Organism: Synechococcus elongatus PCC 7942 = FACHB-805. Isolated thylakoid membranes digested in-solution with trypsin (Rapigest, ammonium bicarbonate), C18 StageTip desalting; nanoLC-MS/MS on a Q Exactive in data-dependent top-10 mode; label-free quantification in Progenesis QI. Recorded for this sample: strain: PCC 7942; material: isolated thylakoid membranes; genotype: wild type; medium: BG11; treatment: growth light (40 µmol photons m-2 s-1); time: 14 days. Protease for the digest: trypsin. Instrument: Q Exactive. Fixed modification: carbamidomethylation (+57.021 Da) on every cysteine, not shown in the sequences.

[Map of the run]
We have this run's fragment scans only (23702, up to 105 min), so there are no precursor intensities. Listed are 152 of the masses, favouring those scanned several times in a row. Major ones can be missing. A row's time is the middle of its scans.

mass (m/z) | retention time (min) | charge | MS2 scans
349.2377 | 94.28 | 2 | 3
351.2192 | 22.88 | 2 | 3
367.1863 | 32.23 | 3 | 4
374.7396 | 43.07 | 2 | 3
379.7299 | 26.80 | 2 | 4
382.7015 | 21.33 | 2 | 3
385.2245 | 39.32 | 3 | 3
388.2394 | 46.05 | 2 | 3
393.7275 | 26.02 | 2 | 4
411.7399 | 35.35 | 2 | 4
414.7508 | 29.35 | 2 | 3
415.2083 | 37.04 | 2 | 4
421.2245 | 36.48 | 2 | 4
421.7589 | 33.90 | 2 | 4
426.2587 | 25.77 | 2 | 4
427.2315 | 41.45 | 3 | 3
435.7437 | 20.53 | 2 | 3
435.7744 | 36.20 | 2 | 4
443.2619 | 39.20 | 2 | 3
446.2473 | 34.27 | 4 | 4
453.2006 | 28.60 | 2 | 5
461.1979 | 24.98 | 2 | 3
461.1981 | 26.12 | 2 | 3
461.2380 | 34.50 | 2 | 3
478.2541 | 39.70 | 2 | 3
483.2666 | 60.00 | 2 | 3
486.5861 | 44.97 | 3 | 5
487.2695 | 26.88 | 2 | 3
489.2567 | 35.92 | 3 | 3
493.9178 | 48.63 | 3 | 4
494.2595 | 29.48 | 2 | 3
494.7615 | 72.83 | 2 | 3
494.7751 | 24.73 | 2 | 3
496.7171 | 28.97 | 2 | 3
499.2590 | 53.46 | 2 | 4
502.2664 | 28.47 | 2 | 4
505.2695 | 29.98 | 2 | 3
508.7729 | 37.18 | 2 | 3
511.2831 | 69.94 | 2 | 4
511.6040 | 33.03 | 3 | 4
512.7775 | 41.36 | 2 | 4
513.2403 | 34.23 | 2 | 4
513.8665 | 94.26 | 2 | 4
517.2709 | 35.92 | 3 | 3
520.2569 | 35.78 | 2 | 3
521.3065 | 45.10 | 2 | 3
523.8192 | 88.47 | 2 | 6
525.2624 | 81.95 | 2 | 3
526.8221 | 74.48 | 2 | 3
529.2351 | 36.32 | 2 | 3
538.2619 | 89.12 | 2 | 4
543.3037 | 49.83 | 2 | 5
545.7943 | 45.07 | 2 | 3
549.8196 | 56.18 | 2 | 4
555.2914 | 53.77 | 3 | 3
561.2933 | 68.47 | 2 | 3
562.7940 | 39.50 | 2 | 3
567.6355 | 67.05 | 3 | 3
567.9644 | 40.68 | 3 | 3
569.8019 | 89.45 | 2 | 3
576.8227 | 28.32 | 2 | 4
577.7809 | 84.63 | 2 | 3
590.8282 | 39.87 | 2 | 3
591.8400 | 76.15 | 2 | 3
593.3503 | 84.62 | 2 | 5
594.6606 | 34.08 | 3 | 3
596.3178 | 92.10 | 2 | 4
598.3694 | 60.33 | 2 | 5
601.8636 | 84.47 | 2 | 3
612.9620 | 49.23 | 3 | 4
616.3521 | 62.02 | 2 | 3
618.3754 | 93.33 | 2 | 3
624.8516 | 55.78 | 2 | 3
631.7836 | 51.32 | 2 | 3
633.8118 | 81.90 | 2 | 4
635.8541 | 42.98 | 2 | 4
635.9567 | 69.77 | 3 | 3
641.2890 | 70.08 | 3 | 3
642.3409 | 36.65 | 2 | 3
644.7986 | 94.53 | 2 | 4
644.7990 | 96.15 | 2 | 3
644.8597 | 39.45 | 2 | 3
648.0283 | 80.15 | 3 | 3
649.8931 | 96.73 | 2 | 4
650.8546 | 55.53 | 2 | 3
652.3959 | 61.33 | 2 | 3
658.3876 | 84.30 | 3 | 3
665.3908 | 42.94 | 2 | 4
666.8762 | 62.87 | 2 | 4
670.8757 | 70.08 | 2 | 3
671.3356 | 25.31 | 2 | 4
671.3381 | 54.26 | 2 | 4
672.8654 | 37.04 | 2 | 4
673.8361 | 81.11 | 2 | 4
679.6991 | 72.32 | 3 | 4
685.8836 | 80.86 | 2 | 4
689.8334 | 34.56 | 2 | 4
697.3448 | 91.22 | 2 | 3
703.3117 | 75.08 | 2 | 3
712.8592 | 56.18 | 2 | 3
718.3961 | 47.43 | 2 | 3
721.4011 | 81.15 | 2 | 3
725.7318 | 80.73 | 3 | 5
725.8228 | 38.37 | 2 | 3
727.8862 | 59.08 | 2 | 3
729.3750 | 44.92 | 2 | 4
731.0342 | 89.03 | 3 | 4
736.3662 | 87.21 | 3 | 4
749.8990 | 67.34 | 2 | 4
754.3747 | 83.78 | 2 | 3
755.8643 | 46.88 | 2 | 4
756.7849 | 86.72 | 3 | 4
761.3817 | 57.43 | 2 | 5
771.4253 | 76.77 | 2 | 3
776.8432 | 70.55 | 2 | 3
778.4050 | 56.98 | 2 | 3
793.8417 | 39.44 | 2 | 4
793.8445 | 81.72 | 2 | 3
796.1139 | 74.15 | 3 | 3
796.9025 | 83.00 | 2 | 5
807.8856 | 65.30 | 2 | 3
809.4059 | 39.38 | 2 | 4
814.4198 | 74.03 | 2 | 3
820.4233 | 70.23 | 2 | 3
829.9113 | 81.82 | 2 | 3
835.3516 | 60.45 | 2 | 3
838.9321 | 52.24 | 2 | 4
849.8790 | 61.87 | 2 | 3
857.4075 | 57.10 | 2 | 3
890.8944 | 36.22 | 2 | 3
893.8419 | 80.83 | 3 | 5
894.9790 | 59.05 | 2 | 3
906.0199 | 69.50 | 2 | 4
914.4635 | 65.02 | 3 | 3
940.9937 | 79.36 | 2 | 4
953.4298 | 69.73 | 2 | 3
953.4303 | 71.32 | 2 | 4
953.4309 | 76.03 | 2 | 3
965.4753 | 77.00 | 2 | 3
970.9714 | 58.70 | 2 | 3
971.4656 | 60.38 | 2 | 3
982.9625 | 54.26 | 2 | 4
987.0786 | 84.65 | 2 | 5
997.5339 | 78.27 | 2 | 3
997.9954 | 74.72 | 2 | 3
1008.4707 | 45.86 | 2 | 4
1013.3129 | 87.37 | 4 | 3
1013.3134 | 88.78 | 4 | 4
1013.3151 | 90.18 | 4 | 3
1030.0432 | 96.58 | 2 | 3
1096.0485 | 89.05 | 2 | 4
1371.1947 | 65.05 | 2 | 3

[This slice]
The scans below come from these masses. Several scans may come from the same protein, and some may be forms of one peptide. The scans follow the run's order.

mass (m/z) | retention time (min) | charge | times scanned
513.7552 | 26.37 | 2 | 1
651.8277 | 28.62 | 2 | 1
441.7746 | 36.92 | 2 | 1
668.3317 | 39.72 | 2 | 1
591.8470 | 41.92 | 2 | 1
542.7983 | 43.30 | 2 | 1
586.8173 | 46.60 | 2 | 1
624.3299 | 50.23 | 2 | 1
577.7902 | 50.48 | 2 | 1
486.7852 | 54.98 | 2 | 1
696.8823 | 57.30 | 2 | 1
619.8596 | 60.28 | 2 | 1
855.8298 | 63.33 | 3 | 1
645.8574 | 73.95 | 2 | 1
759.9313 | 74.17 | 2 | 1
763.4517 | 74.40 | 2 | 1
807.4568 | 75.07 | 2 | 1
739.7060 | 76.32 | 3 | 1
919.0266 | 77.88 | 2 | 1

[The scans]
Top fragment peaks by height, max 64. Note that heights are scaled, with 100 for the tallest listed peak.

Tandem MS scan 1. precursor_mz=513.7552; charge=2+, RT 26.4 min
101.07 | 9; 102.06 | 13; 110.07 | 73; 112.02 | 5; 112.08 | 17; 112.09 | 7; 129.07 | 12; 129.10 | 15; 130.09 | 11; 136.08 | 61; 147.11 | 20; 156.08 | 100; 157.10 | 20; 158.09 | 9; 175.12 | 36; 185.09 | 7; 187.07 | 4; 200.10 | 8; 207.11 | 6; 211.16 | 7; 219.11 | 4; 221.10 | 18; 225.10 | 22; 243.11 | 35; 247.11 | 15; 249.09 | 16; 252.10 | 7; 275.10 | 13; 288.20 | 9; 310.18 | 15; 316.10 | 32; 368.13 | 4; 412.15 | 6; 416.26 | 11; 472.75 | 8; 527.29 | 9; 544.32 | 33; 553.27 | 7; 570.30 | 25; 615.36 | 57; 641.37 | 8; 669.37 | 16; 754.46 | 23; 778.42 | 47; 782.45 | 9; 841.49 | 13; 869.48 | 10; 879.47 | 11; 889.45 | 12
Proposed sequence: M(+15.99)TYAQQLR, probability 99%
Fragment annotation: Imm-Q (101.07), Imm-R-NH3 (112.09), Imm-Y (136.08), y1-NH3 (158.09), y1 (175.12), b2-CH4SO (185.09), a2 (221.10), b2 (249.09), y2 (288.20), b3 (412.15), y3 (416.26), y4-NH3 (527.29), y4 (544.32), y5 (615.36), y6 (778.42), y7 (879.47)

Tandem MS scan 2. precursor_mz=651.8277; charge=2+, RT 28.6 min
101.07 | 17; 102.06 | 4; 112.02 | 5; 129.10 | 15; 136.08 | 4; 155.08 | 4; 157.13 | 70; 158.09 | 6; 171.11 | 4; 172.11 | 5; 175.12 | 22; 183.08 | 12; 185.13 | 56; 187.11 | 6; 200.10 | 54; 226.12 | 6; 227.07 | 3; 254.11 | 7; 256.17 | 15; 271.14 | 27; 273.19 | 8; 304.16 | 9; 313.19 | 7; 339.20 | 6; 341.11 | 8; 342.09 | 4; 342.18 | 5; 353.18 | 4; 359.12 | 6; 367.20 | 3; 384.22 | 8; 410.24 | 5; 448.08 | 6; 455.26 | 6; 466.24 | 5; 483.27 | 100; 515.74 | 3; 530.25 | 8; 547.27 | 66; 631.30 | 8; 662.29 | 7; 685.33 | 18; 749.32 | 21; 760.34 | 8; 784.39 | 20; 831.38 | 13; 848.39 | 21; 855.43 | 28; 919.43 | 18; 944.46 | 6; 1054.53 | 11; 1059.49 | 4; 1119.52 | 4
Proposed sequence: AIAQAVSDPQM(+15.99)R, probability 99%
Fragment annotation: Imm-Q (101.07), a2 (157.13), y1-NH3 (158.09), int(AV) (171.11), int(AQ-CO) (172.11), y1 (175.12), b2 (185.13), int(VS) (187.11), int(AQ) (200.10), int(PQ) (226.12), b3 (256.17), int(AQA) (271.14), int(IAQ) (313.19), b4-NH3 (367.20), b4 (384.22), b5 (455.26), y4-CH4SO (483.27), y4 (547.27), y5 (662.29), y6-CH4SO (685.33), y6 (749.32), y7-CH4SO (784.39), y7 (848.39), y8-CH4SO (855.43), y8 (919.43), y10-CH4SO (1054.53)

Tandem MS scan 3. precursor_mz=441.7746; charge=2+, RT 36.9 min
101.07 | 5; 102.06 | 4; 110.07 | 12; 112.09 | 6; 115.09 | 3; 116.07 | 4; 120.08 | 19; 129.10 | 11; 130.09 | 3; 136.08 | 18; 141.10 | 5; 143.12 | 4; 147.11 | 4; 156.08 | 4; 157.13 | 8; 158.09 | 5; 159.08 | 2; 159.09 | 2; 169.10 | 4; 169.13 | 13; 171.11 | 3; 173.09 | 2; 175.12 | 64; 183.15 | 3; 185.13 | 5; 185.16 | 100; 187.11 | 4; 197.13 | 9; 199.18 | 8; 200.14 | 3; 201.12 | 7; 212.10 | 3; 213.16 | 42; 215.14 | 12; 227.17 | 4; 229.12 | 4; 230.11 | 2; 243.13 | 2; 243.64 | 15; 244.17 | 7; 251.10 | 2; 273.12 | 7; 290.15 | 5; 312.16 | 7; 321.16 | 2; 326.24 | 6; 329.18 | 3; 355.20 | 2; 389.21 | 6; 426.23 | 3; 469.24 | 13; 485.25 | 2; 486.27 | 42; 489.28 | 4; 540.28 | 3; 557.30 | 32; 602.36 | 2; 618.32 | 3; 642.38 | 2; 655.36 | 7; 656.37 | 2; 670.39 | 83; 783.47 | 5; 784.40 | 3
Proposed sequence: VILAPVDR, probability 99%
Fragment annotation: Imm-R-NH3 (112.09), int(AP-CO) (141.10), int(LA-CO) (157.13), y1-NH3 (158.09), int(AP) (169.10), int(PV-CO) (169.13), y1 (175.12), int(LA) (185.13), a2 (185.16), int(PV) (197.13), int(IL-CO) (199.18), b2 (213.16), int(IL) (227.17), y4++ (243.64), y2-NH3 (273.12), y2 (290.15), int(PVD) (312.16), b3 (326.24), y3 (389.21), y4-NH3 (469.24), y4 (486.27), y5-NH3 (540.28), y5 (557.30), y6 (670.39), y7 (783.47)

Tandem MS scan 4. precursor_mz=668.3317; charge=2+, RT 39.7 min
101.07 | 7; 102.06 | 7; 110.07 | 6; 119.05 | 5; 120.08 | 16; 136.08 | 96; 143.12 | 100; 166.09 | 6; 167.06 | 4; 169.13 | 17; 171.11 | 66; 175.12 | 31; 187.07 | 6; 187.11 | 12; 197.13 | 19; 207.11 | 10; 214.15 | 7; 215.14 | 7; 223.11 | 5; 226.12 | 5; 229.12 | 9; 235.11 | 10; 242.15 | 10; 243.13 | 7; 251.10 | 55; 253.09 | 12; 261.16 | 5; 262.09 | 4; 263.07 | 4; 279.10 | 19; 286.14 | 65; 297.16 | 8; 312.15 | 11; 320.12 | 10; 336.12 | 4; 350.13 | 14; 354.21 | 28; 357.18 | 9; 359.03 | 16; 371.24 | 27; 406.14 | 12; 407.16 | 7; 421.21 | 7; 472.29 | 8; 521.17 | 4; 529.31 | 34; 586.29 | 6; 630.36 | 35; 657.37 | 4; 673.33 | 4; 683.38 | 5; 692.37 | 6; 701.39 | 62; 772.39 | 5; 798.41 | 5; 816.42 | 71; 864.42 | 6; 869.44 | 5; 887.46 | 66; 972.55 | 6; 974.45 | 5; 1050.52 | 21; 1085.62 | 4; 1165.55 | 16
Proposed sequence: GLDYADATGTPVR, probability 99%
Fragment annotation: Imm-Y (136.08), a2 (143.12), int(PV-CO) (169.13), b2 (171.11), y1 (175.12), int(AD) (187.07), int(PV) (197.13), int(YA-CO) (207.11), int(LD) (229.12), int(YA) (235.11), int(DY-CO) (251.10), int(DY) (279.10), b3 (286.14), int(DYA) (350.13), y3-NH3 (354.21), int(TGTP) (357.18), y3 (371.24), y4 (472.29), y5 (529.31), y6 (630.36), y7-H2O (683.38), y7 (701.39), y8-H2O (798.41), y8 (816.42), y9-H2O (869.44), y9 (887.46), y10 (1050.52), y11 (1165.55)

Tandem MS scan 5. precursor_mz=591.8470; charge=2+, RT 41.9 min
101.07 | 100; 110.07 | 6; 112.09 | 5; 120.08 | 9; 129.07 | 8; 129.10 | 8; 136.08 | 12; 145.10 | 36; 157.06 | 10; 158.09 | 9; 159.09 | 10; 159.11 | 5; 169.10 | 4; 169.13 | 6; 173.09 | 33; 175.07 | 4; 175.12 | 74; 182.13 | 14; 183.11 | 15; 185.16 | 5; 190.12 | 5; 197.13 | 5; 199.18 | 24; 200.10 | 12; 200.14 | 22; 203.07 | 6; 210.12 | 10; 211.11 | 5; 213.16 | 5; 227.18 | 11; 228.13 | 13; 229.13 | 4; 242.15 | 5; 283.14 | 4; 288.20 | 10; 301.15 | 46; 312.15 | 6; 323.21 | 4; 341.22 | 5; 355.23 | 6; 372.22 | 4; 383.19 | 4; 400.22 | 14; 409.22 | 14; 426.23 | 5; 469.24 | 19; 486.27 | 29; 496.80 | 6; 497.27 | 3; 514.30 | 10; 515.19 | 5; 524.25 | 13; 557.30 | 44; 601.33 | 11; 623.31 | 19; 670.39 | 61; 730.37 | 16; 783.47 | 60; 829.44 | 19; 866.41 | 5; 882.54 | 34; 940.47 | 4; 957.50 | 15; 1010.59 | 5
Compared with scan 3, this peptide measures about 300.14 Da heavier. Shared peaks include that scan's y1, y4, y5, y6 and y7.
Proposed sequence: TAQVILAPVDR, probability 99%
Fragment annotation: Imm-Q (101.07), Imm-R-NH3 (112.09), a2 (145.10), y1-NH3 (158.09), int(AP) (169.10), int(PV-CO) (169.13), b2 (173.09), y1 (175.12), int(VI-CO) (185.16), int(PV) (197.13), int(IL-CO) (199.18), int(AQ) (200.10), int(QV-CO) (200.14), int(VI) (213.16), int(IL) (227.18), int(QV) (228.13), b3-H2O (283.14), b3 (301.15), int(PVD) (312.15), int(QVI) (341.22), a4 (372.22), b4-NH3 (383.19), b4 (400.22), y4-NH3 (469.24), y4 (486.27), y9-H2O++ (496.80), y5 (557.30), y6 (670.39), y7 (783.47), y8 (882.54), y9 (1010.59)

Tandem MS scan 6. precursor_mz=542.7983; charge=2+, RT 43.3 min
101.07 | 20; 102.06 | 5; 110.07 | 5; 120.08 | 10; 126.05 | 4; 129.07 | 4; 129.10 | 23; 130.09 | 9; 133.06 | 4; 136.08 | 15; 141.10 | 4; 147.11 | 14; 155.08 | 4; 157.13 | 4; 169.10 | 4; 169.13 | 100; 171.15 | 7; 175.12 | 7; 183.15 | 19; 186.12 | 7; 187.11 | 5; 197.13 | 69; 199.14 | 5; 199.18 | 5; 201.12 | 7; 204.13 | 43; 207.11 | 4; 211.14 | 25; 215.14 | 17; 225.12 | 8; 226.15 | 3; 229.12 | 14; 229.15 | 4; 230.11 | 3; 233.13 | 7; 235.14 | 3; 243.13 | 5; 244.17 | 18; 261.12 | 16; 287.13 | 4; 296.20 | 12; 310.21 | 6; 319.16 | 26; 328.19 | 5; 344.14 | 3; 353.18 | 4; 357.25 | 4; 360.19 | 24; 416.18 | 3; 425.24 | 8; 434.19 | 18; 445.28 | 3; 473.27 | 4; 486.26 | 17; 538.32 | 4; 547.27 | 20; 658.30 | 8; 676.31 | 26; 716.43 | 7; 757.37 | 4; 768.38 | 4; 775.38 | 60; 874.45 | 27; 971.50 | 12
Proposed sequence: IPVVELDDGK, probability 99%
Fragment annotation: Imm-E (102.06), y1-H2O (129.10), y1-NH3 (130.09), y1 (147.11), int(PV-CO) (169.13), int(VV-CO) (171.15), a2 (183.15), y2-H2O (186.12), y2-NH3 (187.11), int(PV) (197.13), int(VV) (199.14), int(VE-CO) (201.12), y2 (204.13), b2 (211.14), int(EL-CO) (215.14), int(EL-H2O) (225.12), int(VE) (229.12), int(EL) (243.13), int(PVV) (296.20), b3 (310.21), y3 (319.16), int(VVE) (328.19), int(LDD) (344.14), y4-H2O (416.18), int(PVVE) (425.24), y4 (434.19), y9++ (486.26), b5 (538.32), y5 (547.27), y6-H2O (658.30), y6 (676.31), y7-H2O (757.37), y7 (775.38), y8 (874.45), y9 (971.50)

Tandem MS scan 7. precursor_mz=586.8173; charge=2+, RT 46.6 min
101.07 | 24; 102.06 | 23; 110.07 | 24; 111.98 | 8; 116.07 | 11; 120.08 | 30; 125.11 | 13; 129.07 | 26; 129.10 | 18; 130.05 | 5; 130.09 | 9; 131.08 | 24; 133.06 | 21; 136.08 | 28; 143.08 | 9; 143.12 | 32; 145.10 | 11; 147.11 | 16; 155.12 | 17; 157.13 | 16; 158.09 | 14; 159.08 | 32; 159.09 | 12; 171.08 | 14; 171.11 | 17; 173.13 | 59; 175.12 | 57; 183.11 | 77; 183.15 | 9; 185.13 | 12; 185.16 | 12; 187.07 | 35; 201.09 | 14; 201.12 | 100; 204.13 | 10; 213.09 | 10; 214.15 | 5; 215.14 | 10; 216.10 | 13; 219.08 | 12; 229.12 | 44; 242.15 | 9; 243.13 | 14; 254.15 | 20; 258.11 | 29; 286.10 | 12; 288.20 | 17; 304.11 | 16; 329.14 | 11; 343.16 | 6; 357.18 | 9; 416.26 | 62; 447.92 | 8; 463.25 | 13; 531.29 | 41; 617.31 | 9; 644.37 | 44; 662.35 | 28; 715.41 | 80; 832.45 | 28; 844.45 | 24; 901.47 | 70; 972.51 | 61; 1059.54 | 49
Proposed sequence: LSAGEALDQLR, probability 99%
Fragment annotation: Imm-Q (101.07), Imm-E (102.06), int(AG) (129.07), int(SA-CO) (131.08), int(AL-CO) (157.13), y1-NH3 (158.09), int(SA) (159.08), a2 (173.13), y1 (175.12), b2-H2O (183.11), int(AL) (185.13), int(GE) (187.07), int(EA) (201.09), b2 (201.12), int(QL-CO) (214.15), int(SAG) (216.10), int(LD) (229.12), int(QL) (242.15), b3-H2O (254.15), int(AGE) (258.11), y2 (288.20), int(AGEA) (329.14), int(LDQ) (357.18), y3 (416.26), y4 (531.29), y5 (644.37), y6 (715.41), y7 (844.45), y8 (901.47), y9 (972.51), y10 (1059.54)

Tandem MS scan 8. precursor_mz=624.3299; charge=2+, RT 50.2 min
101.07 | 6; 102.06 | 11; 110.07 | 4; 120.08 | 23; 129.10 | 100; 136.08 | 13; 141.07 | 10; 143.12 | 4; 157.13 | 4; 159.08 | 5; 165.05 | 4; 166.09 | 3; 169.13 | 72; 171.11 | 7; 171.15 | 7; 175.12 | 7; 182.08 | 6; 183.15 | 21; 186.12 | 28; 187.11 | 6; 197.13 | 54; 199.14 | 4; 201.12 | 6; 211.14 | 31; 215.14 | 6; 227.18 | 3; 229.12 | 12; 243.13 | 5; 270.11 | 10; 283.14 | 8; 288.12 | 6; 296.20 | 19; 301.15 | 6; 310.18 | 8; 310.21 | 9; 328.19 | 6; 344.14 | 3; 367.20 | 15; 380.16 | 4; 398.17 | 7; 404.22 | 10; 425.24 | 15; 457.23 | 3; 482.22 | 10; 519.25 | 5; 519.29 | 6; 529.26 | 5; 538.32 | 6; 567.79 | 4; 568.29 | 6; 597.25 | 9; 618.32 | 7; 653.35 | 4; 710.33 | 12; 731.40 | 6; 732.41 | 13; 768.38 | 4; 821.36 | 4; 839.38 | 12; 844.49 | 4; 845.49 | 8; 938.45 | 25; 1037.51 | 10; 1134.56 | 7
Relative to scan 6, this peptide measures about 163.06 Da heavier. The peaks in common include that scan's b2, b3 and b5. Moved by the same mass: that scan's y1 to 310.18 (y2 here), y2 to 367.20 (y3 here), y3 to 482.22 (y4 here), y4 to 597.25 (y5 here), y5 to 710.33 (y6 here).
Proposed sequence: IPVVELDDGKY, probability 99%
Fragment annotation: Imm-E (102.06), Imm-Y (136.08), y1 (182.08), a2 (183.15), b2 (211.14), int(PVV) (296.20), int(DGK) (301.15), y2 (310.18), b3 (310.21), int(VVE) (328.19), int(LDD) (344.14), y3 (367.20), int(PVVE) (425.24), int(VELD) (457.23), y4 (482.22), b5 (538.32), y10++ (567.79), y10++ M+1 (568.29), y5 (597.25), int(PVVELD) (653.35), y6 (710.33), y7-H2O (821.36), y7 (839.38), y8 (938.45), y9 (1037.51), y10 (1134.56)

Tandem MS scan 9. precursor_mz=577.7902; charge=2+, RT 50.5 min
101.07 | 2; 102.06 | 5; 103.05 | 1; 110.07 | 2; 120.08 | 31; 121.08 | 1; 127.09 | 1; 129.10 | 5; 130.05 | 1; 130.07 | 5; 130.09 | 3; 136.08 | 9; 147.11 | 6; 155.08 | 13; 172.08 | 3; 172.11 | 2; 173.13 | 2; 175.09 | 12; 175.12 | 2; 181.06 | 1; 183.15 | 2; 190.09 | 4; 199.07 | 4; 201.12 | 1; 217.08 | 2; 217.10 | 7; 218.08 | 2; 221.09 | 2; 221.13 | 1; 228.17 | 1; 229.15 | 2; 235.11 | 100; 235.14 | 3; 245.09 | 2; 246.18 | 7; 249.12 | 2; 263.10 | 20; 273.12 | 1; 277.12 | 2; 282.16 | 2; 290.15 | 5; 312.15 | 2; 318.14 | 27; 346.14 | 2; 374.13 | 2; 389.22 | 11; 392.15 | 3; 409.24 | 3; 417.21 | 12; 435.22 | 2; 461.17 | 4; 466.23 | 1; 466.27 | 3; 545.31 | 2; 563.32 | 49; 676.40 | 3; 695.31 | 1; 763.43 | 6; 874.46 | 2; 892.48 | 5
Proposed sequence: DFESIPGYVK, probability 99%
Fragment annotation: Imm-E (102.06), Imm-F (120.08), int(PG-CO) (127.09), y1-H2O (129.10), y1-NH3 (130.09), Imm-Y (136.08), y1 (147.11), int(PG) (155.08), int(SI-CO) (173.13), int(ES-H2O) (199.07), int(SI) (201.12), int(ES) (217.08), int(GY) (221.09), y2-H2O (228.17), y2-NH3 (229.15), a2 (235.11), b2-H2O (245.09), y2 (246.18), int(FE-CO) (249.12), b2 (263.10), int(FE) (277.12), y5++ (282.16), int(PGY) (318.14), b3-H2O (374.13), b3 (392.15), y3 (409.24), int(PGYV) (417.21), b4-H2O (461.17), y4 (466.27), y5 (563.32), y6 (676.40), y7 (763.43), y8-H2O (874.46), y8 (892.48)

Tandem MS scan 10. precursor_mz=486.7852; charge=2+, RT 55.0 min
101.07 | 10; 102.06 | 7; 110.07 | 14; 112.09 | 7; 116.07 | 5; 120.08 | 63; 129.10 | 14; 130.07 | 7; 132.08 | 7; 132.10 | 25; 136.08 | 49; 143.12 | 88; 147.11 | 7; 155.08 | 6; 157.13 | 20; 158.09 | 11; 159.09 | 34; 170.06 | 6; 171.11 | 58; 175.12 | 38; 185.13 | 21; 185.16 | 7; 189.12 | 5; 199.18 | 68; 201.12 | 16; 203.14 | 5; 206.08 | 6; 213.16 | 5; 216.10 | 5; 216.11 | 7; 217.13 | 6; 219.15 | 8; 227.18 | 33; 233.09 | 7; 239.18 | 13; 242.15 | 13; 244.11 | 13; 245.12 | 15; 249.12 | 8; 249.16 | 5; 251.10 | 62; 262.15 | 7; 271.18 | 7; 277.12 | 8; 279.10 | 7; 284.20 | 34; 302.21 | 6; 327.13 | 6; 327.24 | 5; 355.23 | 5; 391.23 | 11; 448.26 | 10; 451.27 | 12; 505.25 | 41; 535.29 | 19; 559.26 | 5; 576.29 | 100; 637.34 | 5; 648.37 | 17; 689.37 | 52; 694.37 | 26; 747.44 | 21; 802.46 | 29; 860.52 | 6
Proposed sequence: GILLAGWSR, probability 99%
Fragment annotation: Imm-R-NH3 (112.09), a2 (143.12), int(LA-CO) (157.13), y1-NH3 (158.09), Imm-W (159.09), b2 (171.11), y1 (175.12), int(LA) (185.13), int(IL-CO) (199.18), int(GW-CO) (216.11), int(IL) (227.18), int(LAG) (242.15), int(GW) (244.11), y2-NH3 (245.12), y2 (262.15), b3 (284.20), int(LLAG) (355.23), y4 (505.25), y5-NH3 (559.26), y5 (576.29), y6 (689.37), y7 (802.46)

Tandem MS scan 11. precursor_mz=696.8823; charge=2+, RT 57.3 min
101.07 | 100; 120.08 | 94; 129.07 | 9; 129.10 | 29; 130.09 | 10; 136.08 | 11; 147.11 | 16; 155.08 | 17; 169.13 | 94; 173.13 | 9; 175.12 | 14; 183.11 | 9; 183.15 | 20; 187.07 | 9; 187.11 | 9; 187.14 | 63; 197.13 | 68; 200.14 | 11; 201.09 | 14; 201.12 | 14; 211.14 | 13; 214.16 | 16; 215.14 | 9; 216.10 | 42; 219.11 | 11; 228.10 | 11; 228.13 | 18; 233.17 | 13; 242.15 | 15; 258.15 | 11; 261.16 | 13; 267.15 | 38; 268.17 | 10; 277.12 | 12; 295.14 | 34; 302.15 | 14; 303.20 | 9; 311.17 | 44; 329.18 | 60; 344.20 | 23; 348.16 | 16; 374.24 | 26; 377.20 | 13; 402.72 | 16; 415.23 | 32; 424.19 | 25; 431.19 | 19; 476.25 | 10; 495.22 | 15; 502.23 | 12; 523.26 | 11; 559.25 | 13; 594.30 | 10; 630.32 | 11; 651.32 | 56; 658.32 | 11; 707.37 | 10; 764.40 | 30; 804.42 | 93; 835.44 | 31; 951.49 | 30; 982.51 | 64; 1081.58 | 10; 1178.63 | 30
Proposed sequence: TIPVFAIGAGQYR, probability 90%
Fragment annotation: Imm-Q (101.07), Imm-F (120.08), Imm-Y (136.08), y1 (175.12), a2 (187.14), b2-H2O (197.13), b2 (215.14), int(AIG) (242.15), int(PVF) (344.20), int(PVFA) (415.23), y4 (523.26), y5 (594.30), y6 (651.32), y7 (764.40), y8 (835.44), y9 (982.51), y10 (1081.58), y11 (1178.63)

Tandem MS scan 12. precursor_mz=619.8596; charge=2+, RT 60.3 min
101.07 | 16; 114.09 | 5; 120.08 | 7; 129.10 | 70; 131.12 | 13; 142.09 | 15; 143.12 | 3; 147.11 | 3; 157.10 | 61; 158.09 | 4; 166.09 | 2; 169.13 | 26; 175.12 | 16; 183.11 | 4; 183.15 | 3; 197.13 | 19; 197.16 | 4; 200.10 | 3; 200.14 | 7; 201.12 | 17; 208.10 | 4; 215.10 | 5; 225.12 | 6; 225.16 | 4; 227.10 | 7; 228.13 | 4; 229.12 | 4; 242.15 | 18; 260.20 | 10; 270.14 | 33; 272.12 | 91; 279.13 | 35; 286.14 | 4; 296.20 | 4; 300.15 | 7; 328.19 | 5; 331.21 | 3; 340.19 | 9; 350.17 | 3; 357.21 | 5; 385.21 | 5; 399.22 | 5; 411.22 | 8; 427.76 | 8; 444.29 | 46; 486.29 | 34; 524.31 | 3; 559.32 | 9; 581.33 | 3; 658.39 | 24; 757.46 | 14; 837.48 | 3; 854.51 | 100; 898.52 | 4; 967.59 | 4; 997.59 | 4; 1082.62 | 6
Proposed sequence: GVDLPVVDLGVR, probability 99%
Fragment annotation: a2 (129.10), b2 (157.10), y1-NH3 (158.09), int(PV-CO) (169.13), y1 (175.12), int(PV) (197.13), int(DL-CO) (201.12), int(VD) (215.10), int(DL) (229.12), b3 (272.12), int(DLG) (286.14), int(PVV) (296.20), int(VDL) (328.19), y3 (331.21), a4 (357.21), b4 (385.21), int(PVVD) (411.22), y8++ (427.76), y4 (444.29), int(PVVDL) (524.31), y5 (559.32), b6 (581.33), y6 (658.39), y7 (757.46), y8-NH3 (837.48), y8 (854.51), y9 (967.59), y10 (1082.62)

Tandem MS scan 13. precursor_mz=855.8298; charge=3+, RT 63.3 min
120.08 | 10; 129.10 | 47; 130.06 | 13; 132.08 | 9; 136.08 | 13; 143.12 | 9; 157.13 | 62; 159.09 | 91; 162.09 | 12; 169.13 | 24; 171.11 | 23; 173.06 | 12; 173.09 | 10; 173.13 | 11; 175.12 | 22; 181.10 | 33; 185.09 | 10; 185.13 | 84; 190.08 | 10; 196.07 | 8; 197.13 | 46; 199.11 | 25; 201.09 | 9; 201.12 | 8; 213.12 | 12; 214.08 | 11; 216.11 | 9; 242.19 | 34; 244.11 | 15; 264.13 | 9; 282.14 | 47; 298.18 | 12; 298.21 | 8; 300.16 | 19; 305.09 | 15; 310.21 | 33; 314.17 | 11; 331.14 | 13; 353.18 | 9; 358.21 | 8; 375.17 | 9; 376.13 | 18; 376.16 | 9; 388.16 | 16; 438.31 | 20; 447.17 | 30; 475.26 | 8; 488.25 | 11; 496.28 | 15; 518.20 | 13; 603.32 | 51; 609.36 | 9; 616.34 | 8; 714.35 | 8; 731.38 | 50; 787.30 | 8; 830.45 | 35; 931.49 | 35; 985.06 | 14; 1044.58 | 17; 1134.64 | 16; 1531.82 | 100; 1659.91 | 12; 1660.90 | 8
Proposed sequence: ALIPTTPVLKPGGYLLTVQGATQAR, probability 99%
Fragment annotation: Imm-Y (136.08), a2 (157.13), y1 (175.12), b2 (185.13), int(PTT-H2O) (282.14), int(TPV) (298.18), b3 (298.21), int(PTT) (300.16), int(PVL) (310.21), int(PGGY) (375.17), int(PVLK) (438.31), y4 (475.26), int(PGGYL) (488.25), int(PTTPV) (496.28), y6 (603.32), int(PTTPVL) (609.36), y7-NH3 (714.35), y7 (731.38), y8 (830.45), y9 (931.49), y19++ (985.06), y10 (1044.58), y22++ (1134.64), y15 (1531.82), y16 (1659.91)

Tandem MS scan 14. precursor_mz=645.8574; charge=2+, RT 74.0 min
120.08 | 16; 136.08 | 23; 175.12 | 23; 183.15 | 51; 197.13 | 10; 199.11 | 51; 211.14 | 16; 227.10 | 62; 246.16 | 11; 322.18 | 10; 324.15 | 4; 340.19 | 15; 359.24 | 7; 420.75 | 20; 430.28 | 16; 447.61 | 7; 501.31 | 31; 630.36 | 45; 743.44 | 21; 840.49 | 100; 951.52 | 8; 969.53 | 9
Proposed sequence: (-17.03)-QLPEPLEAAIAR, probability 99%
Fragment annotation: y1 (175.12), int(LP-CO) (183.15), a2 (197.13), int(PE-CO) (199.11), int(LP) (211.14), int(PE) (227.10), y2 (246.16), b3 (322.18), int(PEP) (324.15), int(LPE) (340.19), y3 (359.24), y8++ (420.75), y4 (430.28), y5 (501.31), y6 (630.36), y7 (743.44), y8 (840.49), y9-H2O (951.52), y9 (969.53)

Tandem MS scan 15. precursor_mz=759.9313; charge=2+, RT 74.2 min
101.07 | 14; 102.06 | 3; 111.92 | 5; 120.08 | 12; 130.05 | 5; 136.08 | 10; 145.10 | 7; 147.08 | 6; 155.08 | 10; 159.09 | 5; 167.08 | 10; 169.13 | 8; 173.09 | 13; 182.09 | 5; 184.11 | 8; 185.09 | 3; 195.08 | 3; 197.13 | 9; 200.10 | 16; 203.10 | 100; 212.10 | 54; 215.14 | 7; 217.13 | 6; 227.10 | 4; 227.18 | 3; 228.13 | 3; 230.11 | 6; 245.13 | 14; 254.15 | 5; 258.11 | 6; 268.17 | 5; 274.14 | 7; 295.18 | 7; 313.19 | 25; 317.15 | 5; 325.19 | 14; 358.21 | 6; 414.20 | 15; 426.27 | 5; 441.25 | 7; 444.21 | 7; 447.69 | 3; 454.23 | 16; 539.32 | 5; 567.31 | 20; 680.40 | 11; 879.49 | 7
Proposed sequence: QALLPVGAELLPNPS, probability 98%
Fragment annotation: a1 (101.07), Imm-E (102.06), b2-H2O (182.09), y2-H2O (185.09), b2 (200.10), y2 (203.10), int(VGA) (228.13), int(PVG) (254.15), int(GAE) (258.11), b3-H2O (295.18), b3 (313.19), y3 (317.15), int(LPN) (325.19), y4 (414.20), b4 (426.27), int(PVGAE) (454.23), int(PVGAEL) (567.31), b9 (879.49)

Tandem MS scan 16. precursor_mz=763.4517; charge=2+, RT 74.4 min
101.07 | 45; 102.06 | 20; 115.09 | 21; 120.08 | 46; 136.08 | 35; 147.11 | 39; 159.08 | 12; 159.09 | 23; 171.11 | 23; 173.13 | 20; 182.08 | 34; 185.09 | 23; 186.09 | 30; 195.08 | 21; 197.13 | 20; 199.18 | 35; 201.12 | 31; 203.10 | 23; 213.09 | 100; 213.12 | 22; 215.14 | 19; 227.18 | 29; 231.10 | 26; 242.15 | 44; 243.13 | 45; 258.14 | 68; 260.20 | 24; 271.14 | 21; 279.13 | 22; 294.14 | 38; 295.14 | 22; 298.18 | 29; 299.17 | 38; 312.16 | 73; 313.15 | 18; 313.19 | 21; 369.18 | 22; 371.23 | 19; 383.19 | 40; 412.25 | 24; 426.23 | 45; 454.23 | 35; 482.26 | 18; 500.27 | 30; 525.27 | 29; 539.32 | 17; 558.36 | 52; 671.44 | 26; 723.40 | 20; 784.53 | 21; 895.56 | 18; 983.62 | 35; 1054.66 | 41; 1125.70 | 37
Proposed sequence: ETVAAAAQLLGQILK, probability 99%
Fragment annotation: Imm-Q (101.07), a1 (102.06), y1 (147.11), a2 (203.10), b2-H2O (213.09), b2 (231.10), int(VAA) (242.15), y2 (260.20), int(AAQ) (271.14), int(LGQ) (299.17), b3-H2O (312.16), int(AQL) (313.19), b4-H2O (383.19), int(QLLG) (412.25), b5-H2O (454.23), b6-H2O (525.27), y5 (558.36), y6 (671.44), y7 (784.53), y8-NH3 (895.56), y9 (983.62), y10 (1054.66), y11 (1125.70)

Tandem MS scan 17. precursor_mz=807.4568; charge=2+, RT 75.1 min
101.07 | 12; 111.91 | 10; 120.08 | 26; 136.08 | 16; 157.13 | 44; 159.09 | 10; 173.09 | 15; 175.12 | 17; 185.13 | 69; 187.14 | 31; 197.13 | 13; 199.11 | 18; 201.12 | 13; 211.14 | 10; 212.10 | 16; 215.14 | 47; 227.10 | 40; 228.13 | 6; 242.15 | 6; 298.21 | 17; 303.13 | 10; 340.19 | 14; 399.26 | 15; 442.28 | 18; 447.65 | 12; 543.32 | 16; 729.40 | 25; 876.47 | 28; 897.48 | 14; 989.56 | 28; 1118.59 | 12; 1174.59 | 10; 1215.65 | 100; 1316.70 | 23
Proposed sequence: ALITPELFWTGPLR, probability 99%
Fragment annotation: Imm-F (120.08), a2 (157.13), Imm-W (159.09), y1 (175.12), b2 (185.13), int(IT-CO) (187.14), int(IT-H2O) (197.13), int(TP) (199.11), int(PL) (211.14), int(IT) (215.14), int(PE) (227.10), b3 (298.21), int(PEL) (340.19), b4 (399.26), y4 (442.28), y5 (543.32), y6 (729.40), y7 (876.47), y8 (989.56), y10 (1215.65), y11 (1316.70)

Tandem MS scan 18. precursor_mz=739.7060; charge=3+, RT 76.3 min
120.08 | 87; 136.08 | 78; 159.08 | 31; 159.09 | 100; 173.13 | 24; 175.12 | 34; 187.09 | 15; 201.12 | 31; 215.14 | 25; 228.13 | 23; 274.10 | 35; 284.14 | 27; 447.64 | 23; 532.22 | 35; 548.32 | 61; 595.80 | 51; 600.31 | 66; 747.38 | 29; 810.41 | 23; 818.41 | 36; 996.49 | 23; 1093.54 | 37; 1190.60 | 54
Proposed sequence: SADINLENVAPPWFDYPLR, probability 90%
Fragment annotation: Imm-F (120.08), Imm-Y (136.08), b2 (159.08), Imm-W (159.09), y1 (175.12), int(IN) (228.13), b3 (274.10), int(PW) (284.14), y4 (548.32), y9++ (595.80), y6 (810.41), y7 (996.49), y8 (1093.54), y9 (1190.60)

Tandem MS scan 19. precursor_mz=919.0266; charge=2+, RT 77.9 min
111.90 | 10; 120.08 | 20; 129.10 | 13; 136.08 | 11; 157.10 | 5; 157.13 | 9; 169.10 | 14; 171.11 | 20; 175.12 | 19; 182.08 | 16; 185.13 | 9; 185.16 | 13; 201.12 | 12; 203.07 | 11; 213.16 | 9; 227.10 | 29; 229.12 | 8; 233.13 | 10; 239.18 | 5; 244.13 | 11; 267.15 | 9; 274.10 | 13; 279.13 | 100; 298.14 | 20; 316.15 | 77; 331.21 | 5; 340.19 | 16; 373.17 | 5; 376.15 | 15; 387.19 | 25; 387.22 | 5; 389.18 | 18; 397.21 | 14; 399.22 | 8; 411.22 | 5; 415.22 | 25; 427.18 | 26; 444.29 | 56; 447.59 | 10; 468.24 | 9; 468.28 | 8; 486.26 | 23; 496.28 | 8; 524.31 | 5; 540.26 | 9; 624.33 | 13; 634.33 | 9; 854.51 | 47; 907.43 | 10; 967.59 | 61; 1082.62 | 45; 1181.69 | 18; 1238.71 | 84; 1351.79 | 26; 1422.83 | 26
Relative to scan 12, this peptide measures about 598.33 Da heavier. Recurring here: scan 12's y1, y3, y4, y8, y9 and y10.
Proposed sequence: SDLVALGVDLPVVDLGVR, probability 99%
Fragment annotation: int(GV-CO) (129.10), int(GV) (157.10), int(AL-CO) (157.13), int(VA) (171.11), y1 (175.12), int(AL) (185.13), int(LV-CO) (185.16), int(DL-CO) (201.12), b2 (203.07), int(LV) (213.16), int(DL) (229.12), b3-H2O (298.14), b3 (316.15), y3 (331.21), a4 (387.22), b4-H2O (397.21), int(DLVA) (399.22), int(PVVD) (411.22), b4 (415.22), y4 (444.29), b5-H2O (468.24), b5 (486.26), int(PVVDL) (524.31), y8 (854.51), y9 (967.59), y10 (1082.62), y11 (1181.69), y12 (1238.71), y13 (1351.79), y14 (1422.83)

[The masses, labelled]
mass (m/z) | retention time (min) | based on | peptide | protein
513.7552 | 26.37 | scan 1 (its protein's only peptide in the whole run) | M(+15.99)TYAQQLR | DUF3007 family protein (Q31R75) (rests on one peptide)
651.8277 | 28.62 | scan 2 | AIAQAVSDPQM(+15.99)R | Glycosyltransferase family 28 N-terminal domain-containing protein (Q31LK5)
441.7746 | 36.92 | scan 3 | VILAPVDR | Thioesterase domain-containing protein (Q31QD6)
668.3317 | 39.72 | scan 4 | GLDYADATGTPVR | Probable peptidase (Q31LW4)
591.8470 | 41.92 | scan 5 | TAQVILAPVDR | Thioesterase domain-containing protein (Q31QD6)
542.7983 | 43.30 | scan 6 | IPVVELDDGK | Probable glutathione S-transferase (Q31LA0)
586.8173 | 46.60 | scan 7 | LSAGEALDQLR | Synpcc7942_0280 (or a close relative)
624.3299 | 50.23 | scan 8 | IPVVELDDGKY | Probable glutathione S-transferase (Q31LA0)
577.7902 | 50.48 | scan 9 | DFESIPGYVK | Probable glutathione S-transferase (Q31LA0)
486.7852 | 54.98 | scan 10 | GILLAGWSR | Glycosyltransferase family 28 N-terminal domain-containing protein (Q31LK5)
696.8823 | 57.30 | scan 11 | TIPVFAIGAGQYR | Probable peptidase (Q31LW4)
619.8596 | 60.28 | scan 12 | GVDLPVVDLGVR | Thioesterase domain-containing protein (Q31QD6)
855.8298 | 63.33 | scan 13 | ALIPTTPVLKPGGYLLTVQGATQAR | Probable peptidase (Q31LW4)
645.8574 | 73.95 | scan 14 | (-17.03)-QLPEPLEAAIAR | Thioesterase domain-containing protein (Q31QD6)
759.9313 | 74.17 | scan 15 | QALLPVGAELLPNPS | Synpcc7942_0280 (or a close relative)
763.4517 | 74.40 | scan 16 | ETVAAAAQLLGQILK | Glycosyltransferase family 28 N-terminal domain-containing protein (Q31LK5)
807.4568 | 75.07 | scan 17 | ALITPELFWTGPLR | Probable peptidase (Q31LW4)
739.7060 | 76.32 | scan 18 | SADINLENVAPPWFDYPLR | Thioesterase domain-containing protein (Q31QD6)
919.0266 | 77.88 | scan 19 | SDLVALGVDLPVVDLGVR | Thioesterase domain-containing protein (Q31QD6)

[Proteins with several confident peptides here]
- Scans 2, 10 and 16: 3 peptides of Glycosyltransferase family 28 N-terminal domain-containing protein (Synpcc7942_2034, Q31LK5). These scans cover residues 70-84, 274-282 and 368-379 of its 412 residues.
- Scans 3, 5, 12, 14, 18 and 19: 6 peptides of Thioesterase domain-containing protein (Synpcc7942_0701, Q31QD6). These scans cover residues 2-20, 57-74, 115-125 and 133-144 of its 153 residues.
- Scans 4, 11, 13 and 17: 4 peptides of Probable peptidase (Synpcc7942_1925, Q31LW4). These scans cover residues 61-98, 137-150 and 179-191 of its 283 residues.
- Scans 6, 8 and 9: 3 peptides of Probable glutathione S-transferase (Synpcc7942_2139, Q31LA0). These scans cover residues 53-63 and 188-197 of its 203 residues.
- Scans 7 and 15: 2 peptides of CinA-like protein (Synpcc7942_0280, Q31RK7). These scans cover residues 122-136 and 404-414 of its 421 residues. Each could also come from a close relative.